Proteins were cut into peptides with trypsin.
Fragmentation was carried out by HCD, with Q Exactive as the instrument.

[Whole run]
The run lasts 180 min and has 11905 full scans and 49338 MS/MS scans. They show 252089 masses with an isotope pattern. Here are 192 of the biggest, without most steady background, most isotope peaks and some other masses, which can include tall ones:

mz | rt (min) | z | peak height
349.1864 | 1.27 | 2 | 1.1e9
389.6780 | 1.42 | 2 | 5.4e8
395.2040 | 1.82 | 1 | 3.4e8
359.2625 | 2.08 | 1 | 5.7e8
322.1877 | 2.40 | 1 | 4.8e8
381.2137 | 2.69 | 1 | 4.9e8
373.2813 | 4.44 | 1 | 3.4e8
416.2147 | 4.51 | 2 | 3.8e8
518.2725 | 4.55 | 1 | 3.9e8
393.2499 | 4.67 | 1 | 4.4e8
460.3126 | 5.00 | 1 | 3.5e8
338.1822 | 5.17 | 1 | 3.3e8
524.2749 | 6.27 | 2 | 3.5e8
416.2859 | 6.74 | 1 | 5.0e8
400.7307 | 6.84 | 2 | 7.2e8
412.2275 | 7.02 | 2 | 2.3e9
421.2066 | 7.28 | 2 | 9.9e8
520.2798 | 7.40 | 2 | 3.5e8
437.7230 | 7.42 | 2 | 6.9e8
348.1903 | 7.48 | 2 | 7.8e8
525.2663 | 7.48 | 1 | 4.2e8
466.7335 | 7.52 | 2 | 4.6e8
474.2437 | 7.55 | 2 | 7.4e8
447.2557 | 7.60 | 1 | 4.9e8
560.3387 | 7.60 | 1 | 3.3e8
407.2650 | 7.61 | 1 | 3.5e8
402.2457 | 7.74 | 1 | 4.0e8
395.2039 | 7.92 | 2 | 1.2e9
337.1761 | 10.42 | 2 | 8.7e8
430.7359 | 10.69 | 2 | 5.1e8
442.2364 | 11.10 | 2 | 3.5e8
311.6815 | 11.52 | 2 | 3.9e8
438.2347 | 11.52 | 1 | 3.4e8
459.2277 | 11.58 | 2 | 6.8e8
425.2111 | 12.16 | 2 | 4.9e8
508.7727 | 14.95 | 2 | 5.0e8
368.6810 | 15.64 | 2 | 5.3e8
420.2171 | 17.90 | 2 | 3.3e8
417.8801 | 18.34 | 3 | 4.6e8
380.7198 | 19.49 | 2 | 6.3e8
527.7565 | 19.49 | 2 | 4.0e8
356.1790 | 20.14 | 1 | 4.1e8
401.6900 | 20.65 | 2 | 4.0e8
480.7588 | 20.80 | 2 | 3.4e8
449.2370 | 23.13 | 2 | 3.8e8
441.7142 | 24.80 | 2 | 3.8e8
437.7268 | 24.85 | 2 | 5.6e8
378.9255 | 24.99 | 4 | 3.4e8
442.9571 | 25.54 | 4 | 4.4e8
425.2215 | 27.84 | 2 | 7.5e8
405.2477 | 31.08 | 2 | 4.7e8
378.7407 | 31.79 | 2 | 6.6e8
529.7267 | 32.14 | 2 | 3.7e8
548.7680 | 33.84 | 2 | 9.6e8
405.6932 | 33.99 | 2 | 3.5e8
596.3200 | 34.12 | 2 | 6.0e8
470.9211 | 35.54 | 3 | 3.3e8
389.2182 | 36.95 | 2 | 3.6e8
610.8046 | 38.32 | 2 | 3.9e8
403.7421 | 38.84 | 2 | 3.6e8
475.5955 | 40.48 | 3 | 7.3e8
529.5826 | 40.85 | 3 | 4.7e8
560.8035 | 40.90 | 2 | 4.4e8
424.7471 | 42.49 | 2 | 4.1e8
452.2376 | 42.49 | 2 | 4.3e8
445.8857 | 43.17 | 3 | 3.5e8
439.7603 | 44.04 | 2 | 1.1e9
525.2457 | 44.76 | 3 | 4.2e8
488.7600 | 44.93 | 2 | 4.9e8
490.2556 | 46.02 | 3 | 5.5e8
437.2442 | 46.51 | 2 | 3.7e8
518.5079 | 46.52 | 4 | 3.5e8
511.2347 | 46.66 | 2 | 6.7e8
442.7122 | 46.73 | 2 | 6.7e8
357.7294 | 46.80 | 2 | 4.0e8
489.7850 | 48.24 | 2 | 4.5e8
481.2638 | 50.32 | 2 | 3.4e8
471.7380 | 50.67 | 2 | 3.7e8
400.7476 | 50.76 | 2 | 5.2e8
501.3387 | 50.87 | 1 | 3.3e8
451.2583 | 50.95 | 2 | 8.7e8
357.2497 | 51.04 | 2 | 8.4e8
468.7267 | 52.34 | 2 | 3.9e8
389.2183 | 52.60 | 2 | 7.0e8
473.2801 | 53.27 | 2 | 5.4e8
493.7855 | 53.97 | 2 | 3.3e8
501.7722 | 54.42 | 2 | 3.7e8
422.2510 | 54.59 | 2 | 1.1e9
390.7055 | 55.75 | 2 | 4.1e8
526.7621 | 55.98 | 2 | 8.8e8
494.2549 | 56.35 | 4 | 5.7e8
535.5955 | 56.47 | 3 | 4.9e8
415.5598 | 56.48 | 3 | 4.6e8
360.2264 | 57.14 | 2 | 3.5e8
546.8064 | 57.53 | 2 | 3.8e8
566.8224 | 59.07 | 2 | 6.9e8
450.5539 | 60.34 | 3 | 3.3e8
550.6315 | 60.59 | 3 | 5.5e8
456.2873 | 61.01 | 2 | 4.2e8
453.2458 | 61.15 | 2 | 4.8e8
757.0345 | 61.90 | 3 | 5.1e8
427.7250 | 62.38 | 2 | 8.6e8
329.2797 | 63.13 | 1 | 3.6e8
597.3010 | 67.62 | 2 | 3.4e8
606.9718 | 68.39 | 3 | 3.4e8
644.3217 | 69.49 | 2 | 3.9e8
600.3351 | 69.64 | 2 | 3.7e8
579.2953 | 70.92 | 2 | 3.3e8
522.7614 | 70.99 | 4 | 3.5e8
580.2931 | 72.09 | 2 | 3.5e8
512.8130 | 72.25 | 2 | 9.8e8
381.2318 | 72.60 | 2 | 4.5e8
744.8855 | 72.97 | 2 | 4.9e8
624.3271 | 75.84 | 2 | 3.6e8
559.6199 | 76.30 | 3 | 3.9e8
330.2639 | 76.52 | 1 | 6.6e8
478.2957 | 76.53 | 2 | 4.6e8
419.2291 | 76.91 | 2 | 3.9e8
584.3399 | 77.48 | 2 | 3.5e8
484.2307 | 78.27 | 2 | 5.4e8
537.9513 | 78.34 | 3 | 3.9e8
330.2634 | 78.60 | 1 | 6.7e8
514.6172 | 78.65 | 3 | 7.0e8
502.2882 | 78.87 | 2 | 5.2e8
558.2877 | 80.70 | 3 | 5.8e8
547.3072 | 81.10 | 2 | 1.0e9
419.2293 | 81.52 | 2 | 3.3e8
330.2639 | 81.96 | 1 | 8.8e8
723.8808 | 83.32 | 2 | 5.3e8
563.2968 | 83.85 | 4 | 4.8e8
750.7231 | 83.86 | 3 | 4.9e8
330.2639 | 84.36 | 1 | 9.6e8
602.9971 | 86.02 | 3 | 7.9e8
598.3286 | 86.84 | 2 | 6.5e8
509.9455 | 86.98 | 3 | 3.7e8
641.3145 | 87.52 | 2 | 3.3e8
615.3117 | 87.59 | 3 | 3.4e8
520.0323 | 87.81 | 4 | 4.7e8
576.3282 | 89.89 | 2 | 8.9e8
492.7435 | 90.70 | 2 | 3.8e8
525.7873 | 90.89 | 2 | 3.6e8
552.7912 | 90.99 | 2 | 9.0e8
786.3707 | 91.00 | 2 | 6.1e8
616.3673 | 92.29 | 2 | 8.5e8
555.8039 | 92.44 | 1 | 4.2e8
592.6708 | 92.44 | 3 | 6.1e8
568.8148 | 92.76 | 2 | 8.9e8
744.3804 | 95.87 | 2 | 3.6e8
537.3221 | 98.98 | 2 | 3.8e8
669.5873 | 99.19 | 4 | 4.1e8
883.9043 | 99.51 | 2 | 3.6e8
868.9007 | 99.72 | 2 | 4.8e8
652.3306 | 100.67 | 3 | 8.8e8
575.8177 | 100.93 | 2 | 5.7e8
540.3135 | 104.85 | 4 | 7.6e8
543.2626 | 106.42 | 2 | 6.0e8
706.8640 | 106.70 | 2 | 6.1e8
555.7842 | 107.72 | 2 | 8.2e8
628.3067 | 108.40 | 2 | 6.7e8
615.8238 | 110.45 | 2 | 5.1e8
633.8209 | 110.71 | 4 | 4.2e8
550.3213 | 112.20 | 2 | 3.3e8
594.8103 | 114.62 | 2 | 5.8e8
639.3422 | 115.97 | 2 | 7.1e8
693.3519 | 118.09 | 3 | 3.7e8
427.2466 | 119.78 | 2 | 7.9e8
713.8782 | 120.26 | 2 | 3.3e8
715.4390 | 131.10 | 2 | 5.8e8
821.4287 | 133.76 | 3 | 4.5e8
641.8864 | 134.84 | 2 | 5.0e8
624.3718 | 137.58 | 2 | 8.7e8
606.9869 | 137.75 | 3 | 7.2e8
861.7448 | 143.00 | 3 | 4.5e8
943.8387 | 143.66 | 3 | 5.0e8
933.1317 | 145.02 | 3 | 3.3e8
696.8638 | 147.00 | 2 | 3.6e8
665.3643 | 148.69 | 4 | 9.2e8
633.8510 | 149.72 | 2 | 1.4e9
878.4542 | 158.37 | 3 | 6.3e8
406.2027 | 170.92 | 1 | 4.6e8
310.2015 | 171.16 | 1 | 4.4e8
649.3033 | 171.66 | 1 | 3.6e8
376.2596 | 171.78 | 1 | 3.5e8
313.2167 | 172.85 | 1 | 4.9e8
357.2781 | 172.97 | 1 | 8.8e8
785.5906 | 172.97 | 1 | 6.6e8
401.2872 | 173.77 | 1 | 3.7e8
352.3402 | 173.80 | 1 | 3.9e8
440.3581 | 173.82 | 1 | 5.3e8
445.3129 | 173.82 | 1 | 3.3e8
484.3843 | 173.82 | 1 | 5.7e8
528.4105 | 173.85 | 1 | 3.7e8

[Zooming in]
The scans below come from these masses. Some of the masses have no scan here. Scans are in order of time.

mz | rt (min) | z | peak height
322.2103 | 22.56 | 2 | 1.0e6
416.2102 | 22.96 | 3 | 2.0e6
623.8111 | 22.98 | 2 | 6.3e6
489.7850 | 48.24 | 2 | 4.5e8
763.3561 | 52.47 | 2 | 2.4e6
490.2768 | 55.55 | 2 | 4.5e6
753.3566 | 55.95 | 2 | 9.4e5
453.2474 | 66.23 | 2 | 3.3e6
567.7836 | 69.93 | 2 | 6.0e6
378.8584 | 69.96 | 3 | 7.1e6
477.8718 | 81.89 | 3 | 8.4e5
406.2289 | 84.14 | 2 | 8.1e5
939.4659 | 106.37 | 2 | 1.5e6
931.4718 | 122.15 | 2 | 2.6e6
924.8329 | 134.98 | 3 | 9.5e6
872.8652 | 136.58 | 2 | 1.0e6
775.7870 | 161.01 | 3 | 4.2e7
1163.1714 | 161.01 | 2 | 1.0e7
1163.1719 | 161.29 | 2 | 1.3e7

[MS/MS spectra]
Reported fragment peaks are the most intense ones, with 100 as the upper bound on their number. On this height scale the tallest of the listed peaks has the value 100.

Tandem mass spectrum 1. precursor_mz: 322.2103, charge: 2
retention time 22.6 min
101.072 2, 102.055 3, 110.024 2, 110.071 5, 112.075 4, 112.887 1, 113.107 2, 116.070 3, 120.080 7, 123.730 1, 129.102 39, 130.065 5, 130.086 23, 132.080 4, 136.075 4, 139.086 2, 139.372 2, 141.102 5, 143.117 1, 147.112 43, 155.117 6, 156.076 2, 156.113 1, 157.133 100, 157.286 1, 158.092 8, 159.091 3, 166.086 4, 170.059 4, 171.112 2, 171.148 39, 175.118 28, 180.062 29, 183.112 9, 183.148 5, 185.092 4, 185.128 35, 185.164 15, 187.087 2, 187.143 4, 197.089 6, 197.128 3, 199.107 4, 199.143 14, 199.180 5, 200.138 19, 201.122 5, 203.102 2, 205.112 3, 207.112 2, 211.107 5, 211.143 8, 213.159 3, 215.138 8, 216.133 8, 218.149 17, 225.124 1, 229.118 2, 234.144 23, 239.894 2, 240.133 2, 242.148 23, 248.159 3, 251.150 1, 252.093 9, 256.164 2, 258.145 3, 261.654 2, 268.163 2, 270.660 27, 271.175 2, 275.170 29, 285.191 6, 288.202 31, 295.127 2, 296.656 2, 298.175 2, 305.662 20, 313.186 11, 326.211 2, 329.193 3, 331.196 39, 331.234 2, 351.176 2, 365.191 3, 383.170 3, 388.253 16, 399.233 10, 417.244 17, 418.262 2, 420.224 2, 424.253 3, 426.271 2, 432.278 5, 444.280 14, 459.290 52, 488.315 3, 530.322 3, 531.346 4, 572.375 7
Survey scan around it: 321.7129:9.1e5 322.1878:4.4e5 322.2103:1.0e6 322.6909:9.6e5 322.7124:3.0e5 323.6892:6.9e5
Peak assignments: 129.102 [y1-H2O]; 130.086 [y1-NH3]; 147.112 [y1]; 157.133 [a2]; 185.128 [b2]; 200.138 [y2-H2O]; 201.122 [y2-NH3]; 218.149 [y2]; 242.148 [int ALG]; 256.164 [b3]; 258.145 [y3-NH3]; 275.170 [y3]; 313.186 [int ALGA]; 388.253 [y4]; 426.271 [b5]; 459.290 [y5]; 572.375 [y6]
Proposed peptide: AIALGAK (confidence 0.98)

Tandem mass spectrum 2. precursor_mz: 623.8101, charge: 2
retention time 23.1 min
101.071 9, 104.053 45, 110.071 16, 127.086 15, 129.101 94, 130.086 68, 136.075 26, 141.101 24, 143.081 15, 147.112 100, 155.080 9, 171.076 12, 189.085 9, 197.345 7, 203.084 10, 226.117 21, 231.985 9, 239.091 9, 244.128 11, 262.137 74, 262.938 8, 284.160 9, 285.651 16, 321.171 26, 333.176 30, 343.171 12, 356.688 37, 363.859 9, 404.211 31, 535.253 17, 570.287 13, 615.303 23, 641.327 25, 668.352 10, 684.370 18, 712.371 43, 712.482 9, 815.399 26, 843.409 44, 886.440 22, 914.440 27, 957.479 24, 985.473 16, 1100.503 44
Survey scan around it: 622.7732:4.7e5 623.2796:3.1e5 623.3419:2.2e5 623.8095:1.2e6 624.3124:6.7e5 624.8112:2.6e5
Peak assignments: 101.071 [imm(Q)]; 104.053 [imm(M)]; 129.101 [y1-H2O]; 130.086 [y1-NH3]; 143.081 [int AA]; 147.112 [y1]; 203.084 [int AM]; 244.128 [y2-H2O]; 262.137 [y2]; 321.171 [b6++]; 333.176 [y3]; 343.171 [b3]; 356.688 [b7++]; 404.211 [y4]; 535.253 [y5]; 570.287 [b5]; 615.303 [prec-NH3++]; 641.327 [b6]; 684.370 [a7]; 712.371 [b7]; 843.409 [b8]; 886.440 [y9-H2O]; 914.440 [b9]; 985.473 [b10]; 1100.503 [b11]
Proposed peptide: RGEVQAAMAADK (confidence 0.99)

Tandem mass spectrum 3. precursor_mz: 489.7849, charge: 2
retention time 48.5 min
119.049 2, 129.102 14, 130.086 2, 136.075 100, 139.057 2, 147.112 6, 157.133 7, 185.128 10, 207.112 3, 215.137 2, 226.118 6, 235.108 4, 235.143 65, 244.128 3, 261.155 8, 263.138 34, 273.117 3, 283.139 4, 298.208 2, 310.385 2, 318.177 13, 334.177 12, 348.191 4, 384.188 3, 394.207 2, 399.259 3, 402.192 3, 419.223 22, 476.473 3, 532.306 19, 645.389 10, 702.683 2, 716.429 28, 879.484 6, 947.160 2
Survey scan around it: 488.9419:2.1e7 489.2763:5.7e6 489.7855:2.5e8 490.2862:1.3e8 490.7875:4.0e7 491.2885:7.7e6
Peak assignments: 129.102 [y1-H2O]; 130.086 [y1-NH3]; 136.075 [imm(Y)]; 147.112 [y1]; 157.133 [int AI-CO]; 185.128 [int AI]; 207.112 [int YA-CO]; 215.137 [int IT]; 235.108 [int YA]; 235.143 [a2]; 244.128 [y2-NH3]; 261.155 [y2]; 263.138 [b2]; 273.117 [int TGN]; 318.177 [y3]; 334.177 [b3]; 348.191 [int YAI]; 399.259 [int AIIT]; 402.192 [y4-NH3]; 419.223 [y4]; 532.306 [y5]; 645.389 [y6]; 716.429 [y7]; 879.484 [y8]
Proposed peptide: VYAIITGNK (confidence 0.99)

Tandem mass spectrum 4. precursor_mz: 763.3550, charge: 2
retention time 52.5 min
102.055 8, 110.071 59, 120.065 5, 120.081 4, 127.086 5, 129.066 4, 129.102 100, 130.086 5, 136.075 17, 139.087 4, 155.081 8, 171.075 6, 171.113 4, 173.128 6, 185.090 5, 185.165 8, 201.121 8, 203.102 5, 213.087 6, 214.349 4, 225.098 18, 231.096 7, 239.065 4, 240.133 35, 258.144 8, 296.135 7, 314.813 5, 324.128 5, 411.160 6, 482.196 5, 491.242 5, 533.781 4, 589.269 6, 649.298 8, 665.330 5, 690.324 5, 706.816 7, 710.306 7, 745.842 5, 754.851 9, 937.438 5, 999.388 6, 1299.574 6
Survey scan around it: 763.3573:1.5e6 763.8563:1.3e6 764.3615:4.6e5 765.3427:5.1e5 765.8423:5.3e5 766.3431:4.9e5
Peak assignments: nothing assigned
Proposed peptide: none found

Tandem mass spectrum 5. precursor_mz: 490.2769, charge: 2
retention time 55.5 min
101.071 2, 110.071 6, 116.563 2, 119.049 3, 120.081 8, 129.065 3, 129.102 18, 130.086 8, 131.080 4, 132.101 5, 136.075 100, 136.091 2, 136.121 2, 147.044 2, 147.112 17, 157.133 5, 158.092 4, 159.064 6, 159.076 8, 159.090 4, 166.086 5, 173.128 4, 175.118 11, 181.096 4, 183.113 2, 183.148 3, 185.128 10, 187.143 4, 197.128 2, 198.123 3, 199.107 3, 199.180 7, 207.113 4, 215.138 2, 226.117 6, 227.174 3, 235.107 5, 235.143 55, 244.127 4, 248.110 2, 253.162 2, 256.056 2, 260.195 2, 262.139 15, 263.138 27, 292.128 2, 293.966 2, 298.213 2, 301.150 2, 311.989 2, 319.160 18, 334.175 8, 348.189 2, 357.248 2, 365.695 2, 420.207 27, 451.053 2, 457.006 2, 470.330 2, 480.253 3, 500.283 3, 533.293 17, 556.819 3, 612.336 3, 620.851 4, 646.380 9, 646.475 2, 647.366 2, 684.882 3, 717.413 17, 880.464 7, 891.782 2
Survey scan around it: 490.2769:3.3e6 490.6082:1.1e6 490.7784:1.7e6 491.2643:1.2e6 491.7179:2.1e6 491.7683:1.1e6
Compared with scan 3, the neutral mass is about 0.98 Da heavier. Shared peaks include that scan's b2, b3 and y1. Shifted by that mass: scan 3's y2 to 262.139, y3 to 319.160, y4 to 420.207, y5 to 533.293, y6 to 646.380.
Peak assignments: 129.102 [y1-H2O]; 130.086 [y1-NH3]; 131.080 [int TG-CO]; 136.075 [imm(Y)]; 147.112 [y1]; 157.133 [int AI-CO]; 159.076 [int TG]; 185.128 [int AI]; 187.143 [int IT-CO]; 197.128 [int IT-H2O]; 199.180 [int II-CO]; 207.113 [int YA-CO]; 215.138 [int IT]; 227.174 [int II]; 235.107 [int YA]; 235.143 [a2]; 244.127 [y2-H2O]; 262.139 [y2]; 263.138 [b2]; 298.213 [int AII]; 301.150 [y3-H2O]; 319.160 [y3]; 334.175 [b3]; 348.189 [int YAI]; 420.207 [y4]; 533.293 [y5]; 646.380 [y6]; 717.413 [y7]
Proposed peptide: VYAIITGN[Deamidated]K (confidence 0.99)

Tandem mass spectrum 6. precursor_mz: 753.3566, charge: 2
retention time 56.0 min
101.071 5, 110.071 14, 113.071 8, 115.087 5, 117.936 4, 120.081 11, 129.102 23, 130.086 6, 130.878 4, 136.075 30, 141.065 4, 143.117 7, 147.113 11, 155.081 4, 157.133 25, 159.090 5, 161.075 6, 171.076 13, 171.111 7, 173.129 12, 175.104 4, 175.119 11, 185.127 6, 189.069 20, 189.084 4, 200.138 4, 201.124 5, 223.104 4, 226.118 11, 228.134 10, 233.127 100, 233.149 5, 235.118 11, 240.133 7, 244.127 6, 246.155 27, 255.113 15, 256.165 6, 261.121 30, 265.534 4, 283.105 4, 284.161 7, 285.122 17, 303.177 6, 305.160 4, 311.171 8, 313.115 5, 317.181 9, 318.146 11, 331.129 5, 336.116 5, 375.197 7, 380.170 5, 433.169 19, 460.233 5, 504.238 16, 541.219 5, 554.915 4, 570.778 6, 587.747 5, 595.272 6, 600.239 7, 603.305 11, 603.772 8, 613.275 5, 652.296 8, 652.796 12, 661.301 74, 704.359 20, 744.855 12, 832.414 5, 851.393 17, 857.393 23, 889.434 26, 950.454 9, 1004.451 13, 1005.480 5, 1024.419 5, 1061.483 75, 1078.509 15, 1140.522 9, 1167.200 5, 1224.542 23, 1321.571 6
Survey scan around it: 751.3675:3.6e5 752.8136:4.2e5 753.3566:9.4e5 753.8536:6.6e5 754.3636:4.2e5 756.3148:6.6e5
Peak assignments: 101.071 [imm(Q)]; 136.075 [imm(Y)]; 157.133 [a2]; 175.119 [y1]; 185.127 [b2]; 246.155 [y2]; 336.116 [int YGD]; 375.197 [y3]; 433.169 [int PYGD]; 504.238 [y4]; 603.305 [y5]; 603.772 [y11-H2O++]; 652.296 [y12-H2O++]; 652.796 [y12-NH3++]; 661.301 [y12++]; 704.359 [y6]; 744.855 [prec-NH3++]; 832.414 [y7]; 889.434 [y8]; 1004.451 [y9]; 1061.483 [y10]; 1224.542 [y11]
Proposed peptide: ALPYGDGQTVEEAR (confidence 0.90)

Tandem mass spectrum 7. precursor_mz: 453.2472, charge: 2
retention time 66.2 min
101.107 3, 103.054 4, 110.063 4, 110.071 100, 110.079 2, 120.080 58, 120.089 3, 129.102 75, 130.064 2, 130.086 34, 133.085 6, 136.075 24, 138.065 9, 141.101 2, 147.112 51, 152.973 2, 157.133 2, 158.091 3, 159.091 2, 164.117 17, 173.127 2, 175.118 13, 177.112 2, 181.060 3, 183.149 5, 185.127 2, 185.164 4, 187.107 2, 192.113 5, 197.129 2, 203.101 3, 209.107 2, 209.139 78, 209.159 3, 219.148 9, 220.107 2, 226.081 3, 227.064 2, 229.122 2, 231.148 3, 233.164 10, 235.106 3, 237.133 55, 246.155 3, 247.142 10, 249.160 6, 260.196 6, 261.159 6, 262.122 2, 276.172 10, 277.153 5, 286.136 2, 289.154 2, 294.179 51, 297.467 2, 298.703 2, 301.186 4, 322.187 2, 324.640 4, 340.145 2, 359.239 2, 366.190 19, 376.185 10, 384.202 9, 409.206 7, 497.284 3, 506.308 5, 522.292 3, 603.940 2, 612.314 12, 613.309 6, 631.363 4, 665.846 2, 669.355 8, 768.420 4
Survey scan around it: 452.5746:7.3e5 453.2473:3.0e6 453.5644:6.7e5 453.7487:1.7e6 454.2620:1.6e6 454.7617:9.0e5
Peak assignments: 101.107 [imm(K)]; 110.071 [imm(H)]; 120.080 [imm(F)]; 129.102 [y1-H2O]; 130.086 [y1-NH3]; 147.112 [y1]; 209.139 [a2]; 219.148 [int VF-CO]; 233.164 [int FL-CO]; 237.133 [b2]; 247.142 [int VF]; 261.159 [int FL]; 277.153 [y2-NH3]; 294.179 [y2]; 366.190 [b3-H2O]; 376.185 [int FLD]; 384.202 [b3]; 409.206 [y3]; 497.284 [b4]; 522.292 [y4]; 612.314 [b5]; 669.355 [y5]; 768.420 [y6]
Proposed peptide: HVFLDFK (confidence 0.99)

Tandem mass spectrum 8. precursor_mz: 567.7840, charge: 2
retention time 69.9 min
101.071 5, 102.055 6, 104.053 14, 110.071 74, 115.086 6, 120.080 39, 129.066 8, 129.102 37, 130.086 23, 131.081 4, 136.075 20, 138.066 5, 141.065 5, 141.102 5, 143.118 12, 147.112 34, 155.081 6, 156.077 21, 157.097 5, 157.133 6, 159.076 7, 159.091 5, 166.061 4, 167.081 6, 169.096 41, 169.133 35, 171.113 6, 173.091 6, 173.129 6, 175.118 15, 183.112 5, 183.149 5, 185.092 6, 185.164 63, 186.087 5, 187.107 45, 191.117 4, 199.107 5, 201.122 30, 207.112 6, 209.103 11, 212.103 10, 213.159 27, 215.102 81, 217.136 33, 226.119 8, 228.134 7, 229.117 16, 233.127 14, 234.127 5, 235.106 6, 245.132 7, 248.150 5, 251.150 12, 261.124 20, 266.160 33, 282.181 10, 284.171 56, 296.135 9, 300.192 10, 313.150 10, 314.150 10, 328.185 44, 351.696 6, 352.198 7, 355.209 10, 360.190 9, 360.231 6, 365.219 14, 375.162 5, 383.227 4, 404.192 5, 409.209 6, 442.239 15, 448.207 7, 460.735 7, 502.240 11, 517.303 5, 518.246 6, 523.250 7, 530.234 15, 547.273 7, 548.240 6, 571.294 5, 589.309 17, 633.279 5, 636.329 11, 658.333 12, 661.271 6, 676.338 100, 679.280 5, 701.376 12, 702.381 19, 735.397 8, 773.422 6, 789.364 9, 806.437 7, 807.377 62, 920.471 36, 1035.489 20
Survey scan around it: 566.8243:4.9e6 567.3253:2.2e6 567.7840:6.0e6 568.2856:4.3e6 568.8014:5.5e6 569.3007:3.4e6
Peak assignments: 104.053 [imm(M)]; 110.071 [imm(H)]; 120.080 [imm(F)]; 129.102 [y1-H2O]; 130.086 [y1-NH3]; 131.081 [int SA-CO]; 141.065 [int SA-H2O]; 147.112 [y1]; 159.076 [int SA]; 187.107 [a2]; 201.122 [int DL-CO]; 207.112 [int SF-CO]; 209.103 [int AH]; 215.102 [b2]; 217.136 [int LM-CO]; 229.117 [int DL]; 235.106 [int SF]; 245.132 [int LM]; 266.160 [y2-H2O]; 284.171 [y2]; 296.135 [int SAH]; 300.192 [a3]; 328.185 [b3]; 355.209 [y3]; 404.192 [y7++]; 442.239 [y4]; 460.735 [y8++]; 518.246 [y9++]; 571.294 [y5-H2O]; 589.309 [y5]; 658.333 [y6-H2O]; 676.338 [y6]; 789.364 [y7-H2O]; 807.377 [y7]; 1035.489 [y9]
Proposed peptide: VDLMSFSAHK (confidence 0.99)

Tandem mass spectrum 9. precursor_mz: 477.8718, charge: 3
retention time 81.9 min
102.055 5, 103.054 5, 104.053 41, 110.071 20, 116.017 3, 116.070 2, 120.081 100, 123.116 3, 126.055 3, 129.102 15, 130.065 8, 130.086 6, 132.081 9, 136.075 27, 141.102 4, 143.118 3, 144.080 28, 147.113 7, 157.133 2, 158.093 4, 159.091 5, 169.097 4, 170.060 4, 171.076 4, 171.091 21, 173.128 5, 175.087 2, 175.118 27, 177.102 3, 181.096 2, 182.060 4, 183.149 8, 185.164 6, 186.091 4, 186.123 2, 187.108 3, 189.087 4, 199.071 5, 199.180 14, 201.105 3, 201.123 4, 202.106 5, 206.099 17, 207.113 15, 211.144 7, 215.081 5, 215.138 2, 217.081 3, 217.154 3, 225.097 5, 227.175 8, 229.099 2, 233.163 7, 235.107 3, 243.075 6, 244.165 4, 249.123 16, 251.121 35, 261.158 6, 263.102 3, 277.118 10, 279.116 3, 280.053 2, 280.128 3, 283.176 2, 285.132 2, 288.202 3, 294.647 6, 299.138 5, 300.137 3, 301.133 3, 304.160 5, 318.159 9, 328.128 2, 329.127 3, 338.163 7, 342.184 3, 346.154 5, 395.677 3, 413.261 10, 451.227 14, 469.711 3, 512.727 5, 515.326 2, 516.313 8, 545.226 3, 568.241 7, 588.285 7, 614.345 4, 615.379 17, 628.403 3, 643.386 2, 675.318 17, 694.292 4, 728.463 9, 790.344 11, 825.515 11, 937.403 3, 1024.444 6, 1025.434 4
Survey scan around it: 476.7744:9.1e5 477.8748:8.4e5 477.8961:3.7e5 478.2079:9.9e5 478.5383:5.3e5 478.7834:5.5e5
Peak assignments: 102.055 [imm(E)]; 104.053 [imm(M)]; 110.071 [imm(H)]; 120.081 [imm(F)]; 158.093 [y1-NH3]; 175.118 [y1]; 251.121 [a2]; 279.116 [b2]; 294.647 [y4++]; 304.160 [y2]; 338.163 [y5++]; 395.677 [y6++]; 451.227 [y3]; 512.727 [y8++]; 568.241 [y9-H2O++]; 588.285 [y4]; 675.318 [y5]; 790.344 [y6]; 937.403 [y7]; 1024.444 [y8]
Proposed peptide: MFESFDSHFER (confidence 0.99)
Further peaks fit a co-eluting peptide: MPLVEVIR, charge 2, m/z 478.78; its peaks: 229.099 [b2]; 288.202 [y2]; 342.184 [b3]; 516.313 [y4]; 615.379 [y5]; 728.463 [y6]; 825.515 [y7]

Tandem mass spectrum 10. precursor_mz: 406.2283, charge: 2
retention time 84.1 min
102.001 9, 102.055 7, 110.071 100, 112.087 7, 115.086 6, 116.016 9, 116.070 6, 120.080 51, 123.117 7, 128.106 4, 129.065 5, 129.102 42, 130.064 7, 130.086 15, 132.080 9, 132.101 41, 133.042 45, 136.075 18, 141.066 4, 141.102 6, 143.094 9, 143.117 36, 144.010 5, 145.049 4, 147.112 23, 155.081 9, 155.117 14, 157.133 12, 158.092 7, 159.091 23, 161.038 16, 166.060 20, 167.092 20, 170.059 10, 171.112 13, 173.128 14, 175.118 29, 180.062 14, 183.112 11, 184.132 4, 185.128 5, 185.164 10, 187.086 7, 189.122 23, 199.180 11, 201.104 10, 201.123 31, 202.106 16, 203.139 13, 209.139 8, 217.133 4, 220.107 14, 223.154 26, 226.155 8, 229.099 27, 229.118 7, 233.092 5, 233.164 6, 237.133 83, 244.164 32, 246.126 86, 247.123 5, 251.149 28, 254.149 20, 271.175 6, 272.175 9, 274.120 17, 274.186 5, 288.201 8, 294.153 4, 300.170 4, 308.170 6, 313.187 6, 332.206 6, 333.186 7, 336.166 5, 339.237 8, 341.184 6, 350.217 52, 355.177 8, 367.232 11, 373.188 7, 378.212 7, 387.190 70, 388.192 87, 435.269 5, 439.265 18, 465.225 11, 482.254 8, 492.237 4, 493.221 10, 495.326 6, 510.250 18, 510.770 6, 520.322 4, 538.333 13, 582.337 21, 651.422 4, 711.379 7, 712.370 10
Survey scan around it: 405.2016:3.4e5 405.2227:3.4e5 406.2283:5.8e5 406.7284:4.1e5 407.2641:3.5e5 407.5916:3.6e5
Peak assignments: 110.071 [imm(H)]; 132.101 [y1]; 133.042 [a1]; 171.112 [y2-H2O]; 189.122 [y2]; 246.126 [a2]; 274.120 [b2]; 308.170 [int HIG]; 350.217 [int LVH]; 355.177 [b3-H2O]; 373.188 [b3]; 439.265 [y4]; 482.254 [a4]; 492.237 [b4-H2O]; 510.250 [b4]; 538.333 [y5]; 651.422 [y6]
Proposed peptide: C[Carbamidomethyl]LVHIGL (confidence 0.99)

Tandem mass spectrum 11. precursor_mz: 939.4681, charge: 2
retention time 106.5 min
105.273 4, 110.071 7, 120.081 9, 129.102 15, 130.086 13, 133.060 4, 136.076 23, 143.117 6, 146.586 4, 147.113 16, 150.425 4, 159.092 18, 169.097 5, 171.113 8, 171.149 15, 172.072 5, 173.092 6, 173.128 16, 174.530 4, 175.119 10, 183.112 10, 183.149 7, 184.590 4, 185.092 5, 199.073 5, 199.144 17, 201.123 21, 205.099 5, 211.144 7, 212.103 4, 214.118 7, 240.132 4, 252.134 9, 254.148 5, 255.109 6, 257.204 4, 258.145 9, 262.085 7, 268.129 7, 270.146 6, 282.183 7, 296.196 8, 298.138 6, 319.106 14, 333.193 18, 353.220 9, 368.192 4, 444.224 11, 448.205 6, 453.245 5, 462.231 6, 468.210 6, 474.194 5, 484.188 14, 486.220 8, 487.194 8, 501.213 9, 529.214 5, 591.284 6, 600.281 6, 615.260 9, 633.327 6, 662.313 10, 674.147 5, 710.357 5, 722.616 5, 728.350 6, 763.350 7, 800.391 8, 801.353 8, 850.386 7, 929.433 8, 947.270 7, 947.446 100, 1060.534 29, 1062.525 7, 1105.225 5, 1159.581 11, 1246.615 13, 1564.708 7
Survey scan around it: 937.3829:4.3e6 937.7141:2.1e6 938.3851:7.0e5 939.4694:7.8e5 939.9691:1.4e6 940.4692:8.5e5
Peak assignments: 129.102 [y1-H2O]; 130.086 [y1-NH3]; 143.117 [int LG-CO]; 147.113 [y1]; 159.092 [imm(W)]; 171.113 [int LG]; 172.072 [int GGG]; 173.092 [int TA]; 173.128 [a2]; 183.112 [b2-H2O]; 183.149 [int LP-CO]; 185.092 [int PS]; 201.123 [b2]; 211.144 [int LP]; 240.132 [int SLG-H2O]; 258.145 [int SLG]; 262.085 [int GGM[Oxidation]]; 296.196 [b3-H2O]; 319.106 [int GGGM[Oxidation]]; 333.193 [y2]; 353.220 [b4-H2O]; 444.224 [y3-H2O]; 462.231 [y3]; 486.220 [int PSTAE]; 591.284 [y4]; 615.260 [int PSTAEE]; 662.313 [y5]; 763.350 [y6]; 800.391 [b9-H2O]; 850.386 [y7]; 929.433 [y8-H2O]; 947.446 [y8]; 1060.534 [y9]; 1159.581 [y10]; 1246.615 [y11]; 1564.708 [y15]
Proposed peptide: LSLGGGM[Oxidation]SVLPSTAEEWK (confidence 0.99)

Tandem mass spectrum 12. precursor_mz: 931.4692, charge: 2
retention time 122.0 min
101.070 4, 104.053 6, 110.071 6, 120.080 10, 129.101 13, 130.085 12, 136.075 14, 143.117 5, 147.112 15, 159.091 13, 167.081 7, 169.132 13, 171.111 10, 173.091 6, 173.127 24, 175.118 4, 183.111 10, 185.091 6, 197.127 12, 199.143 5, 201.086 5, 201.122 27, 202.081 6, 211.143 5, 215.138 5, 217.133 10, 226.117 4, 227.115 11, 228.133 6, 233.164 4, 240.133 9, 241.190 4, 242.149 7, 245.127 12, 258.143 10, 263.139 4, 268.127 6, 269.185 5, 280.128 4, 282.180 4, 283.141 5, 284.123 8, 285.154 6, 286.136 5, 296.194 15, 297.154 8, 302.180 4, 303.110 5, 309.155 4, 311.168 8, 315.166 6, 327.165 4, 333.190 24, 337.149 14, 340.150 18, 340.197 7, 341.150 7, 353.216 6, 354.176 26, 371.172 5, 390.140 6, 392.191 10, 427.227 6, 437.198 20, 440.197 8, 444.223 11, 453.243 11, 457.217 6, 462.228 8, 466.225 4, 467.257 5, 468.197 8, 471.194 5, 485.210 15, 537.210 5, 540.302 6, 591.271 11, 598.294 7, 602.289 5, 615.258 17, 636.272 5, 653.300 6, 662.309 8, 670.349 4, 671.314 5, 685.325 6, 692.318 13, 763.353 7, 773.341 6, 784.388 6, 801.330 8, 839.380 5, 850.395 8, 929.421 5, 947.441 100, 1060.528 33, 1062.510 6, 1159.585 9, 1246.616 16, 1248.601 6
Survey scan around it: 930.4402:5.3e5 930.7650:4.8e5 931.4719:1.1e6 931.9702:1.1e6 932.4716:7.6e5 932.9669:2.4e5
Against scan 11, the neutral mass is about 16.00 Da lighter. Recurring here: that scan's y4, y5, y6, y7, y8, y9, y10 and y11.
Peak assignments: 104.053 [imm(M)]; 129.101 [y1-H2O]; 130.085 [y1-NH3]; 143.117 [int LG-CO]; 147.112 [y1]; 159.091 [imm(W)]; 167.081 [int PS-H2O]; 171.111 [int LG]; 173.091 [int TA]; 173.127 [a2]; 183.111 [b2-H2O]; 185.091 [int PS]; 201.086 [int AE]; 201.122 [b2]; 211.143 [int LP]; 228.133 [int LGG]; 240.133 [int SLG-H2O]; 258.143 [int SLG]; 268.127 [int PST-H2O]; 285.154 [int LGGG]; 286.136 [int PST]; 296.194 [b3-H2O]; 303.110 [int GGGM]; 315.166 [int SLGG]; 333.190 [y2]; 353.216 [b4-H2O]; 444.223 [y3-H2O]; 462.228 [y3]; 467.257 [b6-H2O]; 591.271 [y4]; 598.294 [b7-H2O]; 615.258 [int PSTAEE]; 662.309 [y5]; 685.325 [b8-H2O]; 763.353 [y6]; 784.388 [b9-H2O]; 850.395 [y7]; 929.421 [y8-H2O]; 947.441 [y8]; 1060.528 [y9]; 1159.585 [y10]; 1246.616 [y11]
Proposed peptide: LSLGGGMSVLPSTAEEWK (confidence 0.99)

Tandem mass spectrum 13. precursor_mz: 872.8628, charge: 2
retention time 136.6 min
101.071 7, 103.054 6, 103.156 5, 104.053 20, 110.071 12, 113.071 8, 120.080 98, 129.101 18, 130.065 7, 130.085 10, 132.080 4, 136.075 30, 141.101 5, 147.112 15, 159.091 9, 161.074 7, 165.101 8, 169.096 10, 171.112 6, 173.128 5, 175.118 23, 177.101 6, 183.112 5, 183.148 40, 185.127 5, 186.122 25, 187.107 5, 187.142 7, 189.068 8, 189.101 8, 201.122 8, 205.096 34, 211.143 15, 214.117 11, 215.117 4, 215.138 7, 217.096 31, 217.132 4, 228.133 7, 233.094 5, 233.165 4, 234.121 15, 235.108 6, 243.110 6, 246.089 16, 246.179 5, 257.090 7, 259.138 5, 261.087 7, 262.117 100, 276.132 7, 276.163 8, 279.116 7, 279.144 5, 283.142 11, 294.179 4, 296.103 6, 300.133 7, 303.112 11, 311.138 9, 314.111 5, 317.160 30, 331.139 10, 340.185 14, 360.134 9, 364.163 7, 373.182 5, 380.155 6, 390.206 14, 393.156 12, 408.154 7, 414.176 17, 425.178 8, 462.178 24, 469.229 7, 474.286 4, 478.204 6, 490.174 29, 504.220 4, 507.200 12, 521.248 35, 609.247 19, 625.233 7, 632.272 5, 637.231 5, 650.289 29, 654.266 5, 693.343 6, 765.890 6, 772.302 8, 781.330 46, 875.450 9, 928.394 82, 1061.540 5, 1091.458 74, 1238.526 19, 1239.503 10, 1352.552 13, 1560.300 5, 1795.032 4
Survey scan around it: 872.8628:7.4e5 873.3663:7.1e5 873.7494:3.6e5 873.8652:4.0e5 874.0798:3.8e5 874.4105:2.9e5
Peak assignments: 104.053 [imm(M)]; 120.080 [imm(F)]; 136.075 [imm(Y)]; 161.074 [int GM-CO]; 175.118 [y1]; 177.101 [a2]; 189.068 [int GM]; 205.096 [b2]; 233.094 [int ME-CO]; 234.121 [a3]; 246.089 [int MN]; 259.138 [y2-NH3]; 261.087 [int ME]; 262.117 [b3]; 276.163 [y2]; 279.116 [int FM]; 283.142 [int FY-CO]; 303.112 [int GMN]; 311.138 [int FY]; 360.134 [int GGMN]; 373.182 [y3-NH3]; 390.206 [y3]; 393.156 [b4]; 408.154 [int FME]; 425.178 [int NFY]; 490.174 [b5-NH3]; 504.220 [y4-NH3]; 507.200 [b5]; 521.248 [y4]; 632.272 [y5-H2O]; 650.289 [y5]; 654.266 [b6]; 781.330 [y6]; 928.394 [y7]; 1091.458 [y8]; 1238.526 [y9]
Proposed peptide: FGGMNFYFMEMNTR (confidence 0.99)

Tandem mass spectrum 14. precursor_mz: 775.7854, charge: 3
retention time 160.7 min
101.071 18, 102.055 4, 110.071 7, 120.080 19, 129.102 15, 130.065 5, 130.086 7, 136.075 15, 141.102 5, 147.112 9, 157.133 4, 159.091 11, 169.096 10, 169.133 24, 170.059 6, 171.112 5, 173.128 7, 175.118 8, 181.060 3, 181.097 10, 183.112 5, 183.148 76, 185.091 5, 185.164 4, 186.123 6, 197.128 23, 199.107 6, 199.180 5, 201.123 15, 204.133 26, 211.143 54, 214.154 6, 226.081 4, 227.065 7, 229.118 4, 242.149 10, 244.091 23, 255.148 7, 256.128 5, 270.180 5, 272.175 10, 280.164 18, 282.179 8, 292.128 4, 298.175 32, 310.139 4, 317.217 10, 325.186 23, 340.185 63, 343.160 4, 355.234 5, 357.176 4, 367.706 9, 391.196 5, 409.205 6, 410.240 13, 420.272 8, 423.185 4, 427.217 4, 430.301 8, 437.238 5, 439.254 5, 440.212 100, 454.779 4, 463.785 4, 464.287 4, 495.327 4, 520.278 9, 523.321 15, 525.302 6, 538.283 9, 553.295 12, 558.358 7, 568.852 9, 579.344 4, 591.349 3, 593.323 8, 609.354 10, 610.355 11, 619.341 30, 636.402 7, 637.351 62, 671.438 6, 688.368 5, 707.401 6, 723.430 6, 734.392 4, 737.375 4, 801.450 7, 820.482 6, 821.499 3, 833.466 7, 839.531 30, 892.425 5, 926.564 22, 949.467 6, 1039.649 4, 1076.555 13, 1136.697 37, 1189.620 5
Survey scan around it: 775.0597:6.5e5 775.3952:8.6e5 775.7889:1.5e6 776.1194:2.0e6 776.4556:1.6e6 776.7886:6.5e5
Peak assignments: 101.071 [imm(Q)]; 102.055 [imm(E)]; 129.102 [y1-H2O]; 130.086 [y1-NH3]; 141.102 [int PA-CO]; 147.112 [y1]; 169.096 [int PA]; 169.133 [int VP-CO]; 171.112 [int IG]; 173.128 [int TV-CO]; 181.097 [int PT-H2O]; 183.112 [int TV-H2O]; 183.148 [a2]; 185.091 [int SP]; 186.123 [y2-H2O]; 197.128 [int VP]; 199.107 [int PT]; 201.123 [int TV]; 204.133 [y2]; 211.143 [b2]; 214.154 [int LQ-CO]; 229.118 [int DL]; 242.149 [int LQ]; 244.091 [int QD]; 256.128 [int SPA]; 280.164 [int PTV-H2O]; 282.179 [int PAL]; 298.175 [int PTV]; 317.217 [y3]; 325.186 [int PVQ]; 340.185 [b3]; 343.160 [int VQD]; 355.234 [int LQL]; 357.176 [int QDL]; 410.240 [int PALQ]; 420.272 [y8++]; 427.217 [int EPTV]; 430.301 [y4]; 437.238 [b4]; 439.254 [int DLPL]; 440.212 [int PVQD]; 454.779 [y9-H2O++]; 463.785 [y9++]; 464.287 [y9++ iso1]; 520.278 [b5-H2O]; 523.321 [int PALQL]; 538.283 [b5]; 553.295 [int PVQDL]; 558.358 [y5]; 568.852 [y11++]; 579.344 [int PLSPAL]; 609.354 [a6]; 619.341 [b6-H2O]; 636.402 [int PALQLI]; 637.351 [b6]; 671.438 [y6]; 833.466 [b8]; 839.531 [y8]; 926.564 [y9]; 1039.649 [y10]; 1076.555 [b10]; 1136.697 [y11]
Proposed peptide: PIEPTVPVQDLPLSPALQLIGK (confidence 0.99)

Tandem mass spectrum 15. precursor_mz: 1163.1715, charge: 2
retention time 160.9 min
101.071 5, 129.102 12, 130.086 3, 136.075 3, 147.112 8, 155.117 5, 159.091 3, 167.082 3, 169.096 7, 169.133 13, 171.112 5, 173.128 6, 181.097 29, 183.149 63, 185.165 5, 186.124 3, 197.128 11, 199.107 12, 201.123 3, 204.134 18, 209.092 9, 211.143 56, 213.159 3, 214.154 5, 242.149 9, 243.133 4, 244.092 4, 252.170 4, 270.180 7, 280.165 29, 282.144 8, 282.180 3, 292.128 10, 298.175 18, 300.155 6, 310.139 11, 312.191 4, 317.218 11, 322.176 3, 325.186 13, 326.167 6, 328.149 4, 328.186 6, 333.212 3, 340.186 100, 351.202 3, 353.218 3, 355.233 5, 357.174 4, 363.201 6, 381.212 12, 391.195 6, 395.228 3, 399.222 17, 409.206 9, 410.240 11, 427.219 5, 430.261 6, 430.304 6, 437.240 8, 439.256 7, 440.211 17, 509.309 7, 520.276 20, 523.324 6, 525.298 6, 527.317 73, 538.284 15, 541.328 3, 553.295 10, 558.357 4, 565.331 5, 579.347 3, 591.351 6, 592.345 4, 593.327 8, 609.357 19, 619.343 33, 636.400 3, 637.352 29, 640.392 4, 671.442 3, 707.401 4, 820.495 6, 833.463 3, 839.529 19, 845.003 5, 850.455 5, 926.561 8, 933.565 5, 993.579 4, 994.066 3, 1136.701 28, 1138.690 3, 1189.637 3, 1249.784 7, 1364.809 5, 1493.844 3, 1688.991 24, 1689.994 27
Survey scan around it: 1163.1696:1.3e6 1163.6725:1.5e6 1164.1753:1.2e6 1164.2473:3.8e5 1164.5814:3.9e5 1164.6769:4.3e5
Same neutral mass as scan 14, at another charge and at about the same time. Recurring here: that scan's y2, y3, y4, y5, y6, y8, y9 and y11.
Peak assignments: 101.071 [imm(Q)]; 129.102 [y1-H2O]; 130.086 [y1-NH3]; 147.112 [y1]; 169.096 [int PA]; 169.133 [int VP-CO]; 171.112 [int IG]; 173.128 [int TV-CO]; 181.097 [int PT-H2O]; 183.149 [a2]; 186.124 [y2-H2O]; 197.128 [int VP]; 199.107 [int PT]; 201.123 [int TV]; 204.134 [y2]; 211.143 [b2]; 214.154 [int LQ-CO]; 242.149 [int LQ]; 243.133 [int IE]; 244.092 [int QD]; 280.165 [int PTV-H2O]; 282.180 [int PAL]; 298.175 [int PTV]; 310.139 [int EPT-H2O]; 312.191 [a3]; 317.218 [y3]; 322.176 [b3-H2O]; 325.186 [int PVQ]; 328.149 [int EPT]; 340.186 [b3]; 355.233 [int LQL]; 357.174 [int QDL]; 395.228 [int PTVP]; 410.240 [int PALQ]; 427.219 [int EPTV]; 430.304 [y4]; 437.240 [b4]; 439.256 [int DLPL]; 440.211 [int PVQD]; 520.276 [b5-H2O]; 523.324 [int PALQL]; 538.284 [b5]; 541.328 [y5-NH3]; 553.295 [int PVQDL]; 558.357 [y5]; 579.347 [int PLSPAL]; 609.357 [a6]; 619.343 [b6-H2O]; 637.352 [b6]; 671.442 [y6]; 839.529 [y8]; 845.003 [y16++]; 926.561 [y9]; 993.579 [y19++]; 1136.701 [y11]; 1189.637 [b11]; 1249.784 [y12]; 1364.809 [y13]; 1688.991 [y16]; 1689.994 [y16 iso1]
Proposed peptide: PIEPTVPVQDLPLSPALQLIGK (confidence 0.99)

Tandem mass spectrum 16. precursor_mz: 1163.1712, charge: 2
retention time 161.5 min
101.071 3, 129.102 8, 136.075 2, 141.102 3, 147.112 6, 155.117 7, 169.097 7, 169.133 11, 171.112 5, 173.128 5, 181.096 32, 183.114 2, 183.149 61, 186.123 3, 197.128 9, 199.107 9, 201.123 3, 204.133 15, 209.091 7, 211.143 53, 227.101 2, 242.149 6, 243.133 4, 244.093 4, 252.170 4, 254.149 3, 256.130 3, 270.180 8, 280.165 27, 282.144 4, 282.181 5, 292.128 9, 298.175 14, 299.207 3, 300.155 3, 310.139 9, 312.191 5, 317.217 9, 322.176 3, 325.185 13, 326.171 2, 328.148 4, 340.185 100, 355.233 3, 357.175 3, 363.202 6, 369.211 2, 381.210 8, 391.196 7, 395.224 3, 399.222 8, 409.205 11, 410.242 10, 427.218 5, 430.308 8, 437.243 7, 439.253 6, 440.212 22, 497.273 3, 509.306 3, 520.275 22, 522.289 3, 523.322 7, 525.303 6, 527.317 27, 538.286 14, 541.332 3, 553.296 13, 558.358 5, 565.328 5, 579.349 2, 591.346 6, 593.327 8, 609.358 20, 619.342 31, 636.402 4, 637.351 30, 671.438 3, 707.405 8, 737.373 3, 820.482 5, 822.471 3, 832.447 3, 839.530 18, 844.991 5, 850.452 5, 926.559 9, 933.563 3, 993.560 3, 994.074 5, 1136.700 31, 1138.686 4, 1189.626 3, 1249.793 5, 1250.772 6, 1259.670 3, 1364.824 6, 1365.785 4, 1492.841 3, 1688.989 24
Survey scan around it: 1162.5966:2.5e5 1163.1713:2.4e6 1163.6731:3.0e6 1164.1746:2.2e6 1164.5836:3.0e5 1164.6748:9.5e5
Same precursor as scan 15. Recurring here: scan 15's y6, y8, y9, y11, y12, y13, y16 and y16++.
Peak assignments: 101.071 [imm(Q)]; 129.102 [y1-H2O]; 141.102 [int PA-CO]; 147.112 [y1]; 169.097 [int PA]; 169.133 [int VP-CO]; 171.112 [int IG]; 173.128 [int TV-CO]; 181.096 [int PT-H2O]; 183.114 [int TV-H2O]; 183.149 [a2]; 186.123 [y2-H2O]; 197.128 [int VP]; 199.107 [int PT]; 201.123 [int TV]; 204.133 [y2]; 209.091 [int EP-H2O]; 211.143 [b2]; 227.101 [int EP]; 242.149 [int LQ]; 243.133 [int IE]; 244.093 [int QD]; 256.130 [int SPA]; 280.165 [int PTV-H2O]; 282.181 [int PAL]; 298.175 [int PTV]; 299.207 [y3-H2O]; 310.139 [int EPT-H2O]; 312.191 [a3]; 317.217 [y3]; 322.176 [b3-H2O]; 325.185 [int PVQ]; 326.171 [int DLP]; 328.148 [int EPT]; 340.185 [b3]; 355.233 [int LQL]; 357.175 [int QDL]; 369.211 [int LSPA]; 395.224 [int PTVP]; 427.218 [int EPTV]; 437.243 [b4]; 439.253 [int DLPL]; 440.212 [int PVQD]; 520.275 [b5-H2O]; 523.322 [int PALQL]; 538.286 [b5]; 541.332 [y5-NH3]; 553.296 [int PVQDL]; 558.358 [y5]; 579.349 [int PLSPAL]; 609.358 [a6]; 619.342 [b6-H2O]; 636.402 [int PALQLI]; 637.351 [b6]; 671.438 [y6]; 839.530 [y8]; 844.991 [y16++]; 926.559 [y9]; 1136.700 [y11]; 1189.626 [b11]; 1249.793 [y12]; 1364.824 [y13]; 1688.989 [y16]
Proposed peptide: PIEPTVPVQDLPLSPALQLIGK (confidence 0.99)

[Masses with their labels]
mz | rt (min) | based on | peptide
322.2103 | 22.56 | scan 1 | AIALGAK
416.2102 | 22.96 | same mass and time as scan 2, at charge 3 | RGEVQAAMAADK
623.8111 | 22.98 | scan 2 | RGEVQAAMAADK
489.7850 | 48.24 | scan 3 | VYAIITGNK
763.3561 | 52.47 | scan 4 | unknown
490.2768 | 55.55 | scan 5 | VYAIITGN[Deamidated]K
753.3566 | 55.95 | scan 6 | ALPYGDGQTVEEAR
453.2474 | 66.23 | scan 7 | HVFLDFK
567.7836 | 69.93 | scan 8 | VDLMSFSAHK
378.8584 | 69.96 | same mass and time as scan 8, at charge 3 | VDLMSFSAHK
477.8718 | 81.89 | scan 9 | MFESFDSHFER
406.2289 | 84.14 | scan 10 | C[Carbamidomethyl]LVHIGL
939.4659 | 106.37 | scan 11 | LSLGGGM[Oxidation]SVLPSTAEEWK
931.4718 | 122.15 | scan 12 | LSLGGGMSVLPSTAEEWK
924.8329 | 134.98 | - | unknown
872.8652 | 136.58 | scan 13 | FGGMNFYFMEMNTR
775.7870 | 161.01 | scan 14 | PIEPTVPVQDLPLSPALQLIGK
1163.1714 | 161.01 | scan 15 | PIEPTVPVQDLPLSPALQLIGK
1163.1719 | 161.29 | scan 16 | PIEPTVPVQDLPLSPALQLIGK